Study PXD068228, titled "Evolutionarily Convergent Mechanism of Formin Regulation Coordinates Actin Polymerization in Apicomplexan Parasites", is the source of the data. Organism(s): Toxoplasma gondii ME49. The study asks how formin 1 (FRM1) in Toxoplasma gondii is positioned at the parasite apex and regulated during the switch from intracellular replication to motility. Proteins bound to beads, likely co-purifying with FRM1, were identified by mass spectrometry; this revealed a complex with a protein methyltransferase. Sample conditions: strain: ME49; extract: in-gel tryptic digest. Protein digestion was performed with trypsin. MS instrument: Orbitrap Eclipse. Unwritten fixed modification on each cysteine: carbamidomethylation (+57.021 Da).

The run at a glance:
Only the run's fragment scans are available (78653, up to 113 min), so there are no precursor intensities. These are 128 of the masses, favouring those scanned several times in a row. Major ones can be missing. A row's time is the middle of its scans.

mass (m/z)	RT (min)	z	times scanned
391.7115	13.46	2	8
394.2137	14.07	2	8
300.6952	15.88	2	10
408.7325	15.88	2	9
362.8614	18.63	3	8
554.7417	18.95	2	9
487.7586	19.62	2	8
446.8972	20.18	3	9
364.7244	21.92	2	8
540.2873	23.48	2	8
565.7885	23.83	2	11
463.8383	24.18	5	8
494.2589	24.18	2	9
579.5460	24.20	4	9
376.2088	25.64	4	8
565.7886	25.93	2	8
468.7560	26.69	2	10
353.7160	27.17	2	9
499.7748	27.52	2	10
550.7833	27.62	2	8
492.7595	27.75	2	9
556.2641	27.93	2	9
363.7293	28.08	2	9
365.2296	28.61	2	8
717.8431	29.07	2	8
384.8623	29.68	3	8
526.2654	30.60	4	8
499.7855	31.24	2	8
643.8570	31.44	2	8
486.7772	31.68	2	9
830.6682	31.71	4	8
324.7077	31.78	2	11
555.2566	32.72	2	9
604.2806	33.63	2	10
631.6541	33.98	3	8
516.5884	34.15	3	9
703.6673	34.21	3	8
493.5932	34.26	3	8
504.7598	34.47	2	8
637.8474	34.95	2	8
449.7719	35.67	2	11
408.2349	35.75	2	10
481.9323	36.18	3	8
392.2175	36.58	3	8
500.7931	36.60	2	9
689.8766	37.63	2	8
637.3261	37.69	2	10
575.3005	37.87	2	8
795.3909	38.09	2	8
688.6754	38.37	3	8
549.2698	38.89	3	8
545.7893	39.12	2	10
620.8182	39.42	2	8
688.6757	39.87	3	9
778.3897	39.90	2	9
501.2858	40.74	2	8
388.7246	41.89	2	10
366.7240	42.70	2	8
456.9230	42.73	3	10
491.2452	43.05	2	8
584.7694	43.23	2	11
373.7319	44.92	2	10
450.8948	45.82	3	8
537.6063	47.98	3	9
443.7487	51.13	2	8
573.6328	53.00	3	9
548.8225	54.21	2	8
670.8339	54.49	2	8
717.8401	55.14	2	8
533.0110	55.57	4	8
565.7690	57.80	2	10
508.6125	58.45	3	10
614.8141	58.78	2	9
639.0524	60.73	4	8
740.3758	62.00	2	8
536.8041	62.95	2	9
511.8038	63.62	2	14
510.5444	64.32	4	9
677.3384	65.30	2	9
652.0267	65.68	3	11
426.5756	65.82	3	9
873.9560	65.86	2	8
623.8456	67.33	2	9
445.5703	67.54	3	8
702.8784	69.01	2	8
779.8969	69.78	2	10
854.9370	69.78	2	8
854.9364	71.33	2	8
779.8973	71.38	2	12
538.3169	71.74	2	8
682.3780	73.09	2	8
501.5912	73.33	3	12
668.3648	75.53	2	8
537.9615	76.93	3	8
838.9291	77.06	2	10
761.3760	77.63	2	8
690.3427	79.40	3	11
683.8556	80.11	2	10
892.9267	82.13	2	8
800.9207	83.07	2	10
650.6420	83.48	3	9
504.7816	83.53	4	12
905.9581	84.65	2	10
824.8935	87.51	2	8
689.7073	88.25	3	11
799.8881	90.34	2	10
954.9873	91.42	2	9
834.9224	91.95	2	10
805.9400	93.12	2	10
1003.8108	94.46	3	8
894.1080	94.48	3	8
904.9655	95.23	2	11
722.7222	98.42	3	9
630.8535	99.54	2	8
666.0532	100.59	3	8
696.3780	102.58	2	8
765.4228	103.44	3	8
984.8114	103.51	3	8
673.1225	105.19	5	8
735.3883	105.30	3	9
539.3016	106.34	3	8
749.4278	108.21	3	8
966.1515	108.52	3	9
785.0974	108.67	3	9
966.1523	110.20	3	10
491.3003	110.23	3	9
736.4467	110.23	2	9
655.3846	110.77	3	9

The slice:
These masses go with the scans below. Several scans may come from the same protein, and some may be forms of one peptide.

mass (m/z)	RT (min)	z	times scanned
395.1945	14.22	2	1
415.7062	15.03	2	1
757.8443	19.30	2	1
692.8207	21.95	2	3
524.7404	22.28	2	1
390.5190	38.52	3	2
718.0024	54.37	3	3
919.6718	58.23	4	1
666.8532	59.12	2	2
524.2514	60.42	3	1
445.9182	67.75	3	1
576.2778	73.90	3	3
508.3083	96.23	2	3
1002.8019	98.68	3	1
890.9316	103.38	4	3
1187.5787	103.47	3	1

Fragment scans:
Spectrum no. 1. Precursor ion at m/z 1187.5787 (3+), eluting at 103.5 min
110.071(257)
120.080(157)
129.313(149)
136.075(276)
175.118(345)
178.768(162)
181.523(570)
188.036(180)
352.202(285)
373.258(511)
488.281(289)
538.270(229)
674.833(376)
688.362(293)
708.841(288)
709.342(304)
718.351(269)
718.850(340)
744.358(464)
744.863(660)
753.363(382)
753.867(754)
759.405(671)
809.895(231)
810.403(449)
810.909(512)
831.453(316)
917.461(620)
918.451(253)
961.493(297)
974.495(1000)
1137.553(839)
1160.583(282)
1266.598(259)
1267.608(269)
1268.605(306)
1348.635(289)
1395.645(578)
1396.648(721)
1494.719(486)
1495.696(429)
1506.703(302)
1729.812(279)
Ranking:
* TLHAGITHENLCSAIVDSFVEEYGSAAAEDVVR [0.90]
Fragment ions: 110.071 [immonium H]; 120.080 [immonium F]; 136.075 [immonium Y]; 175.118 [y1]; 352.202 [b3]; 373.258 [y3]; 488.281 [y4]; 688.362 [y6]; 708.841 [b13-H2O^2]; 709.342 [b13-NH3^2]; 744.358 [b14-H2O^2]; 744.863 [b14-NH3^2]; 753.363 [b14^2]; 759.405 [y7]; 809.895 [b15^2]; 810.403 [b15^2+i]; 810.909 [b15^2+2i]; 831.453 [b8]; 917.461 [y9]; 974.495 [y10]; 1137.553 [y11]; 1266.598 [y12]; 1267.608 [y12+i]; 1268.605 [y12+2i]; 1395.645 [y13]; 1396.648 [y13+i]; 1494.719 [y14]

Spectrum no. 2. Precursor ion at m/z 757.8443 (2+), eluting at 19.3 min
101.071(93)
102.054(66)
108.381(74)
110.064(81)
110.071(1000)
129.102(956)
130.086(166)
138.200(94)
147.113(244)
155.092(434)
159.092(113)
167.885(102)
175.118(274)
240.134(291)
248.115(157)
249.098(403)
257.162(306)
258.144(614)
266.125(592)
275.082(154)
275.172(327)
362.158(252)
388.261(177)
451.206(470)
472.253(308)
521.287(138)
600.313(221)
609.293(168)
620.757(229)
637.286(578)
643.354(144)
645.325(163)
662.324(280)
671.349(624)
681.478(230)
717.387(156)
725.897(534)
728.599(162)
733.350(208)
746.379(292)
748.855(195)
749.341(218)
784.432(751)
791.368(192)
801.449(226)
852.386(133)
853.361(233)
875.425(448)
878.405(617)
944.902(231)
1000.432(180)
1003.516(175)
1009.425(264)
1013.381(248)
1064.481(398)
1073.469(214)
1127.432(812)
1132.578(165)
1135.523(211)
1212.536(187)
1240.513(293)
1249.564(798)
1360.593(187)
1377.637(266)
Ranking:
* HQNAWSECNIQK [0.99]
Fragment ions: 101.071 [immonium Q]; 102.054 [immonium E]; 110.071 [immonium H]; 129.102 [y1-H2O]; 130.086 [y1-NH3]; 147.113 [y1]; 159.092 [immonium W]; 248.115 [b2-H2O]; 249.098 [b2-NH3]; 257.162 [y2-H2O]; 258.144 [y2-NH3]; 266.125 [b2]; 275.082 [CN internal]; 275.172 [y2]; 362.158 [b3-H2O]; 388.261 [y3]; 451.206 [b4]; 609.293 [a5]; 620.757 [b10^2]; 637.286 [b5]; 662.324 [y5]; 749.341 [parent-NH3^2]; 791.368 [y6]; 853.361 [b7]; 878.405 [y7]; 1013.381 [b8]; 1064.481 [y8]; 1127.432 [b9]; 1135.523 [y9]; 1240.513 [b10]; 1249.564 [y10]; 1360.593 [y11-NH3]; 1377.637 [y11]

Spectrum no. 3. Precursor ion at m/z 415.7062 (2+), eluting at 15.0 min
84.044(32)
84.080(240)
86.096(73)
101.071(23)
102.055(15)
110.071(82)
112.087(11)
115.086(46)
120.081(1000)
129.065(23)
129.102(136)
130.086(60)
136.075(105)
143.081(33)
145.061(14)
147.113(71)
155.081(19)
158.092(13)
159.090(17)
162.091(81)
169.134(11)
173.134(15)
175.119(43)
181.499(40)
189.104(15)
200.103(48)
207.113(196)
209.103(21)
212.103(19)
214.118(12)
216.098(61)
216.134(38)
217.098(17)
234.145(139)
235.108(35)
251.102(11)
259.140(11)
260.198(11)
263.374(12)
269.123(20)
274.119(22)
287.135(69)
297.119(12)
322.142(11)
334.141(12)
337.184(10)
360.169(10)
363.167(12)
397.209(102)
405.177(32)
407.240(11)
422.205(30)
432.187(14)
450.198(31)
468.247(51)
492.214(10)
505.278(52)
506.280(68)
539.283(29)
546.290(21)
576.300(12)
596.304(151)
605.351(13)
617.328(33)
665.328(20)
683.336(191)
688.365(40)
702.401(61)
Ranking:
* FSGAAYSK [0.99]
Fragment ions: 84.080 [immonium K-NH3]; 101.071 [GA-CO internal]; 115.086 [AA-CO internal]; 120.081 [immonium F]; 129.065 [GA internal]; 129.102 [y1-H2O]; 130.086 [y1-NH3]; 136.075 [immonium Y]; 143.081 [AA internal]; 145.061 [SG internal]; 147.113 [y1]; 200.103 [GAA internal]; 207.113 [a2]; 216.098 [SGA internal]; 216.134 [y2-H2O]; 217.098 [b2-H2O]; 234.145 [y2]; 235.108 [b2]; 251.102 [YS internal]; 274.119 [b3-H2O]; 287.135 [SGAA internal]; 322.142 [AYS internal]; 363.167 [b4]; 397.209 [y3]; 468.247 [y4]; 539.283 [y5]; 596.304 [y6]; 665.328 [y7-H2O]; 683.336 [y7]

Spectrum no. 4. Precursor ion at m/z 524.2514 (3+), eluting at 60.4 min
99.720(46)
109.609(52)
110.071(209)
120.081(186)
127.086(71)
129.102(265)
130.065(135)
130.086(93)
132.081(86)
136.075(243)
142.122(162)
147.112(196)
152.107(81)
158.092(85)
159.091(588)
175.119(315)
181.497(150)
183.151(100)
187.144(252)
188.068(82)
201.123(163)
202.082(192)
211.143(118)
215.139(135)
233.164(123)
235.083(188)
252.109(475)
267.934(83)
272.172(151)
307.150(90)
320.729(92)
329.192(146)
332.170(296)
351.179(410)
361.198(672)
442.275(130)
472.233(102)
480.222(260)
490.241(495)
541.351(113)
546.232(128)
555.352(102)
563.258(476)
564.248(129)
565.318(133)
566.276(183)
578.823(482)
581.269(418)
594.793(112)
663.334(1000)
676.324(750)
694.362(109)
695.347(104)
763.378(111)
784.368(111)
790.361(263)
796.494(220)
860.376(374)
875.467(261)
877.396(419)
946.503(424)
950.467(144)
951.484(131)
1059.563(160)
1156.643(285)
Ranking:
* NHVETLSNWEWR [0.99]
Fragment ions: 110.071 [immonium H]; 158.092 [y1-NH3]; 159.091 [immonium W]; 175.119 [y1]; 187.144 [TL-CO internal]; 201.123 [LS internal]; 202.082 [SN internal]; 215.139 [TL internal]; 235.083 [b2-NH3]; 252.109 [b2]; 351.179 [b3]; 361.198 [y2]; 472.233 [y3-H2O]; 480.222 [b4]; 490.241 [y3]; 563.258 [b5-H2O]; 564.248 [b5-NH3]; 581.269 [b5]; 676.324 [y4]; 694.362 [b6]; 763.378 [b7-H2O]; 790.361 [y5]; 860.376 [y6-NH3]; 877.396 [y6]

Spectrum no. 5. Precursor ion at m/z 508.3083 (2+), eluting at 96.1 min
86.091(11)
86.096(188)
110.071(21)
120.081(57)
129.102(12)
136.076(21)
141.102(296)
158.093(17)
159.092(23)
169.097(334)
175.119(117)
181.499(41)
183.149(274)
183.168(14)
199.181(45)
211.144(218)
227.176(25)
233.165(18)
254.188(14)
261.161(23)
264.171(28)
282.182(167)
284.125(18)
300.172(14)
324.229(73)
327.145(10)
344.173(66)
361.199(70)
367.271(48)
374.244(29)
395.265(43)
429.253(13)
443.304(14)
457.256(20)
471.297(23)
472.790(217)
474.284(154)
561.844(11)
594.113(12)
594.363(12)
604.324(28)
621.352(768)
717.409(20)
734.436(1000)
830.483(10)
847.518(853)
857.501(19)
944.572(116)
Ranking:
* APLLFLWR [0.99]
Fragment ions: 86.096 [immonium L/I]; 120.081 [immonium F]; 141.102 [a2]; 158.093 [y1-NH3]; 159.092 [immonium W]; 169.097 [b2]; 175.119 [y1]; 183.149 [PL-CO internal]; 199.181 [LL-CO internal]; 211.144 [PL internal]; 227.176 [LL internal]; 233.165 [LF-CO internal]; 254.188 [a3]; 261.161 [LF internal]; 264.171 [b3-H2O]; 282.182 [b3]; 300.172 [LW internal]; 324.229 [PLL internal]; 344.173 [y2-NH3]; 361.199 [y2]; 367.271 [a4]; 374.244 [LLF internal]; 395.265 [b4]; 457.256 [y3-NH3]; 471.297 [PLLF internal]; 472.790 [y7^2]; 474.284 [y3]; 604.324 [y4-NH3]; 621.352 [y4]; 717.409 [y5-NH3]; 734.436 [y5]; 847.518 [y6]; 944.572 [y7]

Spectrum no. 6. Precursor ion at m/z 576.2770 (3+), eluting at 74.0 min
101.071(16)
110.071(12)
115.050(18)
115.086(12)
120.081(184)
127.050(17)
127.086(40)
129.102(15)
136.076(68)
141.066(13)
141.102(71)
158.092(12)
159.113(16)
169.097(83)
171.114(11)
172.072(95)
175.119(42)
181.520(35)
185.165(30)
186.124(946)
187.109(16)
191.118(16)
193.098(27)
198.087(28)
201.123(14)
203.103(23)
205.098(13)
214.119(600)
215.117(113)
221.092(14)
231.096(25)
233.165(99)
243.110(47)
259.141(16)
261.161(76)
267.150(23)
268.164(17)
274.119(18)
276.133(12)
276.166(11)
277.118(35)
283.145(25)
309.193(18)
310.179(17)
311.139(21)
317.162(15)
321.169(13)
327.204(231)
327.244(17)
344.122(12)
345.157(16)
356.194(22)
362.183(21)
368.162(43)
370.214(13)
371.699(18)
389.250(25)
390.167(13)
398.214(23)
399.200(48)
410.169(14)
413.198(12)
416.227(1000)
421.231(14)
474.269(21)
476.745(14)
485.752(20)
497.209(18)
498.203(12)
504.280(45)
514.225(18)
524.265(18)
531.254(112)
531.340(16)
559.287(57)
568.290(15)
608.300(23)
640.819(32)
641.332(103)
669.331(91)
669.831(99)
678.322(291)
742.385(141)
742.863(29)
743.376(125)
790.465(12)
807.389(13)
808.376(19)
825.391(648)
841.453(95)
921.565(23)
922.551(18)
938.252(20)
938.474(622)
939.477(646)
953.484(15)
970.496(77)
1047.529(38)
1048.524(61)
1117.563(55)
Ranking:
* GGGAFGYFEVTHDITR [0.99]
Fragment ions: 110.071 [immonium H]; 115.050 [b2]; 120.081 [immonium F]; 136.076 [immonium Y]; 158.092 [y1-NH3]; 172.072 [b3]; 175.119 [y1]; 186.124 [y3-H2O^2]; 243.110 [b4]; 259.141 [y2-NH3]; 276.133 [GAF internal]; 276.166 [y2]; 321.169 [y5^2]; 368.162 [FGY internal]; 371.699 [y6^2]; 389.250 [y3]; 421.231 [y7^2]; 476.745 [y8-H2O^2]; 485.752 [y8^2]; 504.280 [y4]; 559.287 [y9^2]; 640.819 [y10^2]; 641.332 [y5]; 669.331 [y11^2]; 669.831 [y11^2+i]; 742.385 [y6]; 742.863 [y12^2]; 841.453 [y7]; 970.496 [y8]; 1117.563 [y9]

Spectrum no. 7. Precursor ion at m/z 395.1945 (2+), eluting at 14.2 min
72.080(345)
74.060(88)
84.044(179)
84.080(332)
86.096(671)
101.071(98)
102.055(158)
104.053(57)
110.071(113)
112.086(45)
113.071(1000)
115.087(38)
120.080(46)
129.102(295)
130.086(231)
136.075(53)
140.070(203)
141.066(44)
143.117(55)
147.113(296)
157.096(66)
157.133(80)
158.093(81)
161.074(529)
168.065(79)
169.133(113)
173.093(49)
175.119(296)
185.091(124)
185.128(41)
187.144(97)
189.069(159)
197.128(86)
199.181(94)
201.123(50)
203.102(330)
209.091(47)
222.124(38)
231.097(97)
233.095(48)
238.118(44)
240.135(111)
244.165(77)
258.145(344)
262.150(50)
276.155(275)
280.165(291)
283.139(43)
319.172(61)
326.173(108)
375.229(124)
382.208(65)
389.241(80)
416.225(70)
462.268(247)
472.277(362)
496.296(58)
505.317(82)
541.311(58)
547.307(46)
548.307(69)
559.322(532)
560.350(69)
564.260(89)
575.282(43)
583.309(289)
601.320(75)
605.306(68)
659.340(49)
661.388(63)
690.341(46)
Ranking:
* GMEPVEK [0.99]
Fragment ions: 72.080 [immonium V]; 84.044 [immonium E-H2O]; 84.080 [immonium K-NH3]; 102.055 [immonium E]; 104.053 [immonium M]; 129.102 [y1-H2O]; 130.086 [y1-NH3]; 147.113 [y1]; 161.074 [a2]; 189.069 [b2]; 258.145 [y2-H2O]; 276.155 [y2]; 326.173 [EPV internal]; 472.277 [y4]; 583.309 [y5-H2O]; 601.320 [y5]

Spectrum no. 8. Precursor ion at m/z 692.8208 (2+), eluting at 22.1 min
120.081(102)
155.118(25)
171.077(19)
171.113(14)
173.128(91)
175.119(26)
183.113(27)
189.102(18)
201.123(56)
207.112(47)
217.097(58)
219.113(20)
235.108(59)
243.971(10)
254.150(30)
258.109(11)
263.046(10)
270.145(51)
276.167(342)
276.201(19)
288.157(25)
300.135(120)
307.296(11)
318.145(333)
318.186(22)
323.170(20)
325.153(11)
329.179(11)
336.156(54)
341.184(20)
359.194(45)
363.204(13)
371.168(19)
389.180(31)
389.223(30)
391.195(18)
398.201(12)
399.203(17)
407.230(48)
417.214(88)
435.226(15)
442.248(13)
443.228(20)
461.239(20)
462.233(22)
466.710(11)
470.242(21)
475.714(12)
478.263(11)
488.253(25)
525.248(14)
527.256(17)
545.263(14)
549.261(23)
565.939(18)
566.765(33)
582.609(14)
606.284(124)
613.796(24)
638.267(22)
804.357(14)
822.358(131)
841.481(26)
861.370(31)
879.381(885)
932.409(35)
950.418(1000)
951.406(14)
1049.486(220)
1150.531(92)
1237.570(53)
Ranking:
* FSTVAGESGSADTR [0.99]
Fragment ions: 120.081 [immonium F]; 171.113 [VA internal]; 173.128 [TV-CO internal]; 175.119 [y1]; 183.113 [TV-H2O internal]; 201.123 [TV internal]; 207.112 [a2]; 217.097 [b2-H2O]; 235.108 [b2]; 258.109 [AGE internal]; 270.145 [STV-H2O internal]; 276.167 [y2]; 288.157 [STV internal]; 318.145 [b3-H2O]; 336.156 [b3]; 359.194 [STVA internal]; 391.195 [y3]; 407.230 [a4]; 417.214 [b4-H2O]; 435.226 [b4]; 462.233 [y4]; 466.710 [y10-H2O^2]; 475.714 [y10^2]; 488.253 [b5-H2O]; 525.248 [y11^2]; 549.261 [y5]; 566.765 [y12-H2O^2]; 606.284 [y6]; 804.357 [y8-H2O]; 822.358 [y8]; 861.370 [y9-H2O]; 879.381 [y9]; 932.409 [y10-H2O]; 950.418 [y10]; 1049.486 [y11]; 1150.531 [y12]; 1237.570 [y13]

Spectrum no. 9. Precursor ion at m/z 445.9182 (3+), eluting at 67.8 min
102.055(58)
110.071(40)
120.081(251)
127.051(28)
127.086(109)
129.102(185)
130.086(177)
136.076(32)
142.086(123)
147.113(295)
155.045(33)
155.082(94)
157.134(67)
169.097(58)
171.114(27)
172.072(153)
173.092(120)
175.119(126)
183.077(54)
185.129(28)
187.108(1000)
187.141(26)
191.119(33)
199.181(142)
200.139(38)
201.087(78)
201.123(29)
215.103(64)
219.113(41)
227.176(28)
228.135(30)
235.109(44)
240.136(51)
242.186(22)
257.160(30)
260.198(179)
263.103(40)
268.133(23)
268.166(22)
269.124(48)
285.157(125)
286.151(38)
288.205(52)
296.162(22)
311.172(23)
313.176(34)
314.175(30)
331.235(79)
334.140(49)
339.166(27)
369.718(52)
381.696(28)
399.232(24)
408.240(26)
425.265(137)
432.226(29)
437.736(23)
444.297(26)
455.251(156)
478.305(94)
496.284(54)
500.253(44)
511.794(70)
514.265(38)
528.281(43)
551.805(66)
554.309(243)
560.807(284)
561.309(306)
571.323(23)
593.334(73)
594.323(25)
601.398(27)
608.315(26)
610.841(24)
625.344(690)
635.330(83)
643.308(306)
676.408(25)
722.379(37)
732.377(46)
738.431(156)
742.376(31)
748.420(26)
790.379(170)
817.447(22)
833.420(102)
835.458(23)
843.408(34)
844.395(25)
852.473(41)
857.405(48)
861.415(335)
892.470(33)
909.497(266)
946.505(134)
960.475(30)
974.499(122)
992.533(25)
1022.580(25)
Ranking:
* EALIGNIAEHLR [0.99]
Fragment ions: 102.055 [a1]; 110.071 [immonium H]; 173.092 [a2]; 175.119 [y1]; 183.077 [b2-H2O]; 201.087 [b2]; 285.157 [IGN internal]; 288.205 [y2]; 296.162 [b3-H2O]; 313.176 [y5^2]; 314.175 [b3]; 369.718 [y6^2]; 408.240 [y3-NH3]; 425.265 [y3]; 455.251 [y8^2]; 511.794 [y9^2]; 554.309 [y4]; 608.315 [y5-NH3]; 625.344 [y5]; 738.431 [y6]; 852.473 [y7]; 892.470 [y8-NH3]; 909.497 [y8]; 1022.580 [y9]
Probable second peptide in the scan: DVERLEDFALK (3+, m/z 445.57): 147.113 [y1]; 215.103 [b2]; 260.198 [y2]; 331.235 [y3]; 478.305 [y4]; 593.334 [y5]; 722.379 [y6]; 742.376 [b6]; 835.458 [y7]; 857.405 [b7]

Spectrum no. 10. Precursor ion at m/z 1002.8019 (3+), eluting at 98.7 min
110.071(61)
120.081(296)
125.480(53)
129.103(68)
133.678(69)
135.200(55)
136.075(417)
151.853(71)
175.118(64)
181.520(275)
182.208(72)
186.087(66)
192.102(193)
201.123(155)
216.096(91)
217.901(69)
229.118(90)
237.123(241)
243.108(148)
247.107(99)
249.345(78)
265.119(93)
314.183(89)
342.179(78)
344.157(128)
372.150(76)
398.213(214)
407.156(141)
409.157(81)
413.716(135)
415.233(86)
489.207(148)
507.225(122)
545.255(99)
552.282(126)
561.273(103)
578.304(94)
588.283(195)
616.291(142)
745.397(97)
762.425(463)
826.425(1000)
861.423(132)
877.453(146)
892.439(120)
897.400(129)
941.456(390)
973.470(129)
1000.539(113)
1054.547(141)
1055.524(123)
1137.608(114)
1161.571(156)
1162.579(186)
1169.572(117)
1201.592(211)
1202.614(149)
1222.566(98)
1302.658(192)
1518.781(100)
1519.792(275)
Ranking:
* YTGGGAVYQDLGNTCFTFLDPLAM(+15.99)HNK [0.90]
Fragment ions: 110.071 [immonium H]; 120.081 [immonium F]; 129.103 [y1-H2O]; 136.075 [immonium Y]; 186.087 [GGA internal]; 201.123 [DL-CO internal]; 229.118 [DL internal]; 237.123 [a2]; 243.108 [GGGA internal]; 247.107 [b2-H2O]; 265.119 [b2]; 398.213 [y3]; 407.156 [YQD internal]; 409.157 [TCF internal]; 413.716 [y7^2]; 489.207 [b6-H2O]; 507.225 [b6]; 545.255 [y4]; 588.283 [b7-H2O]; 616.291 [y5]; 762.425 [y7-CH4SO]; 826.425 [y7]; 877.453 [y8-CH4SO]; 897.400 [b9]; 941.456 [y8]; 1054.547 [y9]; 1137.608 [y10-CH4SO]; 1201.592 [y10]; 1302.658 [y11]

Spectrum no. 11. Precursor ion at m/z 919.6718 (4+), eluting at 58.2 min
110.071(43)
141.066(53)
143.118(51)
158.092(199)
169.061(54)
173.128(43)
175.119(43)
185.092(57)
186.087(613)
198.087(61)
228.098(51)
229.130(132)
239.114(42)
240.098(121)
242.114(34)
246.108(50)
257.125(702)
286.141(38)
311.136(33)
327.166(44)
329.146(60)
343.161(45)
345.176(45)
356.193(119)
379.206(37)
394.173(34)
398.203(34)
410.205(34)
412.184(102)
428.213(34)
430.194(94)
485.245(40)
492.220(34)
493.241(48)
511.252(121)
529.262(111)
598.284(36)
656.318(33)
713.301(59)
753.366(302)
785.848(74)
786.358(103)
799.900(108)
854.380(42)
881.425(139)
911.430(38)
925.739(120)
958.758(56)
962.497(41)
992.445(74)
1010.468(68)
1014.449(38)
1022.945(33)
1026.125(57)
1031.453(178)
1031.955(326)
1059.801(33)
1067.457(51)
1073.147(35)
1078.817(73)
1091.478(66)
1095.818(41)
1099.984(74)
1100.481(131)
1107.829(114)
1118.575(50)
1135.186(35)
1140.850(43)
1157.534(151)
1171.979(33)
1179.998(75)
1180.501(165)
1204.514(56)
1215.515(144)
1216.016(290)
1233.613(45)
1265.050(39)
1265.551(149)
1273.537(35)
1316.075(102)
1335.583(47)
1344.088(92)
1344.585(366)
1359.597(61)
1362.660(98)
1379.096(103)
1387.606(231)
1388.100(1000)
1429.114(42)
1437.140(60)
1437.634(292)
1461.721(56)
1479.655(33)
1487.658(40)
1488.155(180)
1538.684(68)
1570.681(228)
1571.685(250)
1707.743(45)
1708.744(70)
Ranking:
* NAAVSGTTTVSGTVACHPQEHPNSDFEQPGNFYR [0.99]
Fragment ions: 110.071 [immonium H]; 158.092 [a2]; 169.061 [b2-NH3]; 175.119 [y1]; 186.087 [b2]; 228.098 [SGT-H2O internal]; 229.130 [a3]; 239.114 [b3-H2O]; 240.098 [b3-NH3]; 246.108 [SGT internal]; 257.125 [b3]; 311.136 [FY internal]; 345.176 [VSGT internal]; 356.193 [b4]; 412.184 [EQPG internal]; 485.245 [y3]; 492.220 [HPQE internal]; 656.318 [y5]; 753.366 [y6]; 785.848 [y13^2]; 786.358 [b9-NH3]; 854.380 [y14^2]; 881.425 [y7]; 911.430 [b19-H2O^2]; 1010.468 [y8]; 1022.945 [y17-NH3^2]; 1031.453 [y17^2]; 1031.955 [y17^2+i]; 1091.478 [y18-NH3^2]; 1099.984 [y18^2]; 1100.481 [y18^2+i]; 1157.534 [y9]; 1179.998 [y19^2]; 1180.501 [y19^2+i]; 1215.515 [y20^2]; 1216.016 [y20^2+i]; 1265.050 [y21^2]; 1335.583 [y23-NH3^2]; 1344.088 [y23^2]; 1359.597 [y11]; 1379.096 [y24-NH3^2]; 1387.606 [y24^2]; 1437.140 [y25^2]; 1487.658 [y26^2]; 1570.681 [y13]; 1571.685 [y13+i]; 1707.743 [y14]; 1708.744 [y14+i]

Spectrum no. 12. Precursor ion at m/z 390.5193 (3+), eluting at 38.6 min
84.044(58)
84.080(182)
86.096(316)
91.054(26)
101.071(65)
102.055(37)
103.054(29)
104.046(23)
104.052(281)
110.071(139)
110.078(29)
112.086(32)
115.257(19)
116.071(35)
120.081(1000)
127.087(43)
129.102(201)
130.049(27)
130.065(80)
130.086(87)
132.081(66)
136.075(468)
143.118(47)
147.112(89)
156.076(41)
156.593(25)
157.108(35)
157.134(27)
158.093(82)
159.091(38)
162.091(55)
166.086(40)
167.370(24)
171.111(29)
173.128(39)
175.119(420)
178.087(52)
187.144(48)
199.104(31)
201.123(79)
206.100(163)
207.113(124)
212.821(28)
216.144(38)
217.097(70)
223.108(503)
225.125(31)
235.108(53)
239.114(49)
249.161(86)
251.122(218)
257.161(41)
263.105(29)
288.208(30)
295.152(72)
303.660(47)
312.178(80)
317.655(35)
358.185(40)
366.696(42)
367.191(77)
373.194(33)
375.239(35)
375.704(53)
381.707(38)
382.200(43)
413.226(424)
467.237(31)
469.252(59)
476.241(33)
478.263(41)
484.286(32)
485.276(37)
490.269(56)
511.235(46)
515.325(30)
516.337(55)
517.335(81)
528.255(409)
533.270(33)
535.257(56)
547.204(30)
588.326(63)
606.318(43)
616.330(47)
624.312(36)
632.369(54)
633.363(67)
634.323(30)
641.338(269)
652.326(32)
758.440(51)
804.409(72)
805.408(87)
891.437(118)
Ranking:
* MFSYIDTHR [0.99]
Fragment ions: 86.096 [immonium L/I]; 104.052 [immonium M]; 110.071 [immonium H]; 112.086 [immonium R-NH3]; 120.081 [immonium F]; 136.075 [immonium Y]; 156.593 [y2^2]; 157.108 [y1-H2O]; 158.093 [y1-NH3]; 175.119 [y1]; 207.113 [y3^2]; 217.097 [FS-H2O internal]; 235.108 [FS internal]; 239.114 [TH internal]; 251.122 [a2]; 295.152 [y2-NH3]; 312.178 [y2]; 413.226 [y3]; 511.235 [y4-NH3]; 528.255 [y4]; 624.312 [y5-NH3]; 641.338 [y5]; 804.409 [y6]; 891.437 [y7]

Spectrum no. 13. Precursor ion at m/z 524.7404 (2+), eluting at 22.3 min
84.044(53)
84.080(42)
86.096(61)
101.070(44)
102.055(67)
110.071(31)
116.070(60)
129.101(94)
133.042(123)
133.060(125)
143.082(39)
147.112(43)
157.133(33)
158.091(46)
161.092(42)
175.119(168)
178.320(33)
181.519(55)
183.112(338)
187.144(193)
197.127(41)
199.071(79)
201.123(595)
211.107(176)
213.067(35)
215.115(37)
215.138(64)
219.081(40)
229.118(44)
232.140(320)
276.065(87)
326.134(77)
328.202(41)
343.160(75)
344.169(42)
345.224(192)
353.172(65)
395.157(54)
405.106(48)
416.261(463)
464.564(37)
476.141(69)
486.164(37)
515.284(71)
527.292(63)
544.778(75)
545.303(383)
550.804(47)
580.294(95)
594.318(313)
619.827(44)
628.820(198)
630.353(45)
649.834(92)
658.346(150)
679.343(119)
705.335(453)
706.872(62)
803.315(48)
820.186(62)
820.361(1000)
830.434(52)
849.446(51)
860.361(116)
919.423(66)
Ranking:
* EVDCEALGR [0.99]
Fragment ions: 84.044 [immonium E-H2O]; 86.096 [immonium L/I]; 102.055 [a1]; 133.042 [immonium C(cam)]; 158.091 [y1-NH3]; 175.119 [y1]; 201.123 [a2]; 211.107 [b2-H2O]; 215.115 [y2-NH3]; 229.118 [b2]; 232.140 [y2]; 276.065 [DC internal]; 326.134 [b3-H2O]; 328.202 [y3-NH3]; 344.169 [y6-H2O^2]; 345.224 [y3]; 353.172 [y6^2]; 405.106 [DCE internal]; 416.261 [y4]; 476.141 [DCEA internal]; 486.164 [b4-H2O]; 527.292 [y5-H2O]; 545.303 [y5]; 705.335 [y6]; 820.361 [y7]; 919.423 [y8]

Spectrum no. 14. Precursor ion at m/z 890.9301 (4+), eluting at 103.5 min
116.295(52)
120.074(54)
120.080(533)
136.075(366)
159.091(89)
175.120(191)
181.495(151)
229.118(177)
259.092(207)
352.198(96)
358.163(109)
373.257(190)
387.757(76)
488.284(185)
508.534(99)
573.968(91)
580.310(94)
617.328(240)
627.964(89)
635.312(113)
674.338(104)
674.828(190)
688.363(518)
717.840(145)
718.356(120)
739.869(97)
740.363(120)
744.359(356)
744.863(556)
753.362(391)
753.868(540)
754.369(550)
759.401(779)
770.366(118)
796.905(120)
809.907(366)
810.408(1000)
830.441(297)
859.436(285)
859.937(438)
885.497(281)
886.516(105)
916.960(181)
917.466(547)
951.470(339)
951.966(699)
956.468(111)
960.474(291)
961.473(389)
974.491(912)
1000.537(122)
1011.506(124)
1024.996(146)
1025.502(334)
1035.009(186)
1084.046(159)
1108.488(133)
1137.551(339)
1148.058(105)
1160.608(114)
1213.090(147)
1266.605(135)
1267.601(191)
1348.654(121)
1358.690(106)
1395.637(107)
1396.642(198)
Same neutral mass as scan 1, at another charge and at about the same time. Recurring here: scan 1's y4, y6, y7, y9, y10, y11, y12 and y13.
Ranking:
* TLHAGITHENLCSAIVDSFVEEYGSAAAEDVVR [0.99]
Fragment ions: 120.080 [immonium F]; 136.075 [immonium Y]; 175.120 [y1]; 229.118 [VE internal]; 259.092 [EE internal]; 352.198 [b3]; 358.163 [VEE internal]; 373.257 [y3]; 488.284 [y4]; 617.328 [y5]; 674.338 [b12^2]; 688.363 [y6]; 717.840 [b13^2]; 744.359 [b14-H2O^2]; 744.863 [b14-H2O^2+i]; 753.362 [b14^2]; 753.868 [b14^2+i]; 754.369 [b14^2+2i]; 759.401 [y7]; 809.907 [b15^2]; 830.441 [y8]; 859.436 [b16^2]; 859.937 [b16^2+i]; 916.960 [b17^2]; 917.466 [y9]; 951.470 [b18-H2O^2]; 951.966 [b18-NH3^2]; 956.468 [y10-H2O]; 974.491 [y10]; 1024.996 [b19-H2O^2]; 1025.502 [b19-NH3^2]; 1137.551 [y11]; 1148.058 [b21^2]; 1266.605 [y12]; 1267.601 [y12+i]; 1395.637 [y13]

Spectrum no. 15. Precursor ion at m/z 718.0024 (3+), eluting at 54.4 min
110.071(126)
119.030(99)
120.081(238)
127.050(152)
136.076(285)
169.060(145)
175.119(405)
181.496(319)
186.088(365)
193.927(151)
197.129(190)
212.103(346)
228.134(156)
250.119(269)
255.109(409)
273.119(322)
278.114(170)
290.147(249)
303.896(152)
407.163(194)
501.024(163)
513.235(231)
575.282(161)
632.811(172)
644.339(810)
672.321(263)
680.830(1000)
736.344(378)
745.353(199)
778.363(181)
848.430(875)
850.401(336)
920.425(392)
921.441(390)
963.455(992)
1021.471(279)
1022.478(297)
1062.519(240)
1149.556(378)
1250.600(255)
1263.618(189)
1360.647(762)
Ranking:
* GSQLNYEPNSVDGFPKEDR [0.98]
Fragment ions: 120.081 [immonium F]; 127.050 [b2-H2O]; 136.076 [immonium Y]; 175.119 [y1]; 212.103 [PN internal]; 228.134 [LN internal]; 250.119 [NY-CO internal]; 255.109 [b3-H2O]; 273.119 [b3]; 278.114 [NY internal]; 290.147 [y2]; 513.235 [PNSVD internal]; 575.282 [y10^2]; 644.339 [y5]; 672.321 [y12-NH3^2]; 680.830 [y12^2]; 736.344 [y13-H2O^2]; 745.353 [y13^2]; 848.430 [y7]; 963.455 [y8]; 1062.519 [y9]; 1149.556 [y10]; 1360.647 [y12]

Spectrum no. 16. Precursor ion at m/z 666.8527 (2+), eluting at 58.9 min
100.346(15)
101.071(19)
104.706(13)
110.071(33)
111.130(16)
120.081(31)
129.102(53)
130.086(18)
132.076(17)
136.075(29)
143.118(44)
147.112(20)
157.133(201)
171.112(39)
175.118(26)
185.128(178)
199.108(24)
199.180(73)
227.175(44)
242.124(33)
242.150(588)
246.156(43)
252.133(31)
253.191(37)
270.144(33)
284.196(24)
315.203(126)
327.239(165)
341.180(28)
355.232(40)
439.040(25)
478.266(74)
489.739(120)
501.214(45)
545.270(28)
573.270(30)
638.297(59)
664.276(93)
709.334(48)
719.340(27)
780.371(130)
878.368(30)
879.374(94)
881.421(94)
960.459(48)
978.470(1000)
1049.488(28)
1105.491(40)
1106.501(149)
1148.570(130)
Ranking:
* AIGLPTAACYPAK [0.99]
Fragment ions: 129.102 [y1-H2O]; 130.086 [y1-NH3]; 136.075 [immonium Y]; 143.118 [IG-CO internal]; 147.112 [y1]; 157.133 [a2]; 171.112 [IG internal]; 185.128 [b2]; 199.108 [PT internal]; 242.150 [b3]; 252.133 [PTA-H2O internal]; 270.144 [PTA internal]; 284.196 [IGL internal]; 315.203 [y3]; 327.239 [a4]; 341.180 [PTAA internal]; 355.232 [b4]; 478.266 [y4]; 489.739 [y9^2]; 501.214 [PTAAC internal]; 638.297 [y5]; 664.276 [PTAACY internal]; 709.334 [y6]; 780.371 [y7]; 881.421 [y8]; 960.459 [y9-H2O]; 978.470 [y9]; 1148.570 [y11]

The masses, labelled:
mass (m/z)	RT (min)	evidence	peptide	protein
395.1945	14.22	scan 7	GMEPVEK	lipoate--protein ligase (S8EYM8)
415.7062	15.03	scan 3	FSGAAYSK	lipoate--protein ligase (S8EYM8)
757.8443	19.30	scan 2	HQNAWSECNIQK	lipoate--protein ligase (S8EYM8)
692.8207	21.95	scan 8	FSTVAGESGSADTR	Peroxisomal catalase (Q9XZD5)
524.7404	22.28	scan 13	EVDCEALGR	lipoate--protein ligase (S8EYM8)
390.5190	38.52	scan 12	MFSYIDTHR	Peroxisomal catalase (Q9XZD5)
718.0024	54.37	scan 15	GSQLNYEPNSVDGFPKEDR	Peroxisomal catalase (Q9XZD5)
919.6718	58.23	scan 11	NAAVSGTTTVSGTVACHPQEHPNSDFEQPGNFYR	Peroxisomal catalase (Q9XZD5)
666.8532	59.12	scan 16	AIGLPTAACYPAK	Peroxisomal catalase (Q9XZD5)
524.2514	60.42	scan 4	NHVETLSNWEWR	lipoate--protein ligase (S8EYM8)
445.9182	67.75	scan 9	EALIGNIAEHLR	Peroxisomal catalase (Q9XZD5)
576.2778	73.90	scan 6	GGGAFGYFEVTHDITR	Peroxisomal catalase (Q9XZD5)
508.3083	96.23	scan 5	APLLFLWR	lipoate--protein ligase (S8EYM8)
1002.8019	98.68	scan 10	YTGGGAVYQDLGNTCFTFLDPLAM(+15.99)HNK	lipoate--protein ligase (S8EYM8)
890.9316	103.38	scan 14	TLHAGITHENLCSAIVDSFVEEYGSAAAEDVVR	lipoate--protein ligase (S8EYM8)
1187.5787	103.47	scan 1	TLHAGITHENLCSAIVDSFVEEYGSAAAEDVVR	lipoate--protein ligase (S8EYM8)

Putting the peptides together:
- Scans 1, 2, 3, 4, 5, 7, 10, 13 and 14: 8 peptides of lipoate--protein ligase (TGME49_271820, S8EYM8). These scans cover residues 156-163, 173-184, 196-222, 257-264, 278-286, 312-351 and 369-380 of its 476 residues.
- Scans 6, 8, 9, 11, 12, 15 and 16: 7 peptides of Peroxisomal catalase (Q9XZD5). These scans cover residues 67-82, 102-115, 344-352, 389-441, 450-461 and 489-501 of its 502 residues.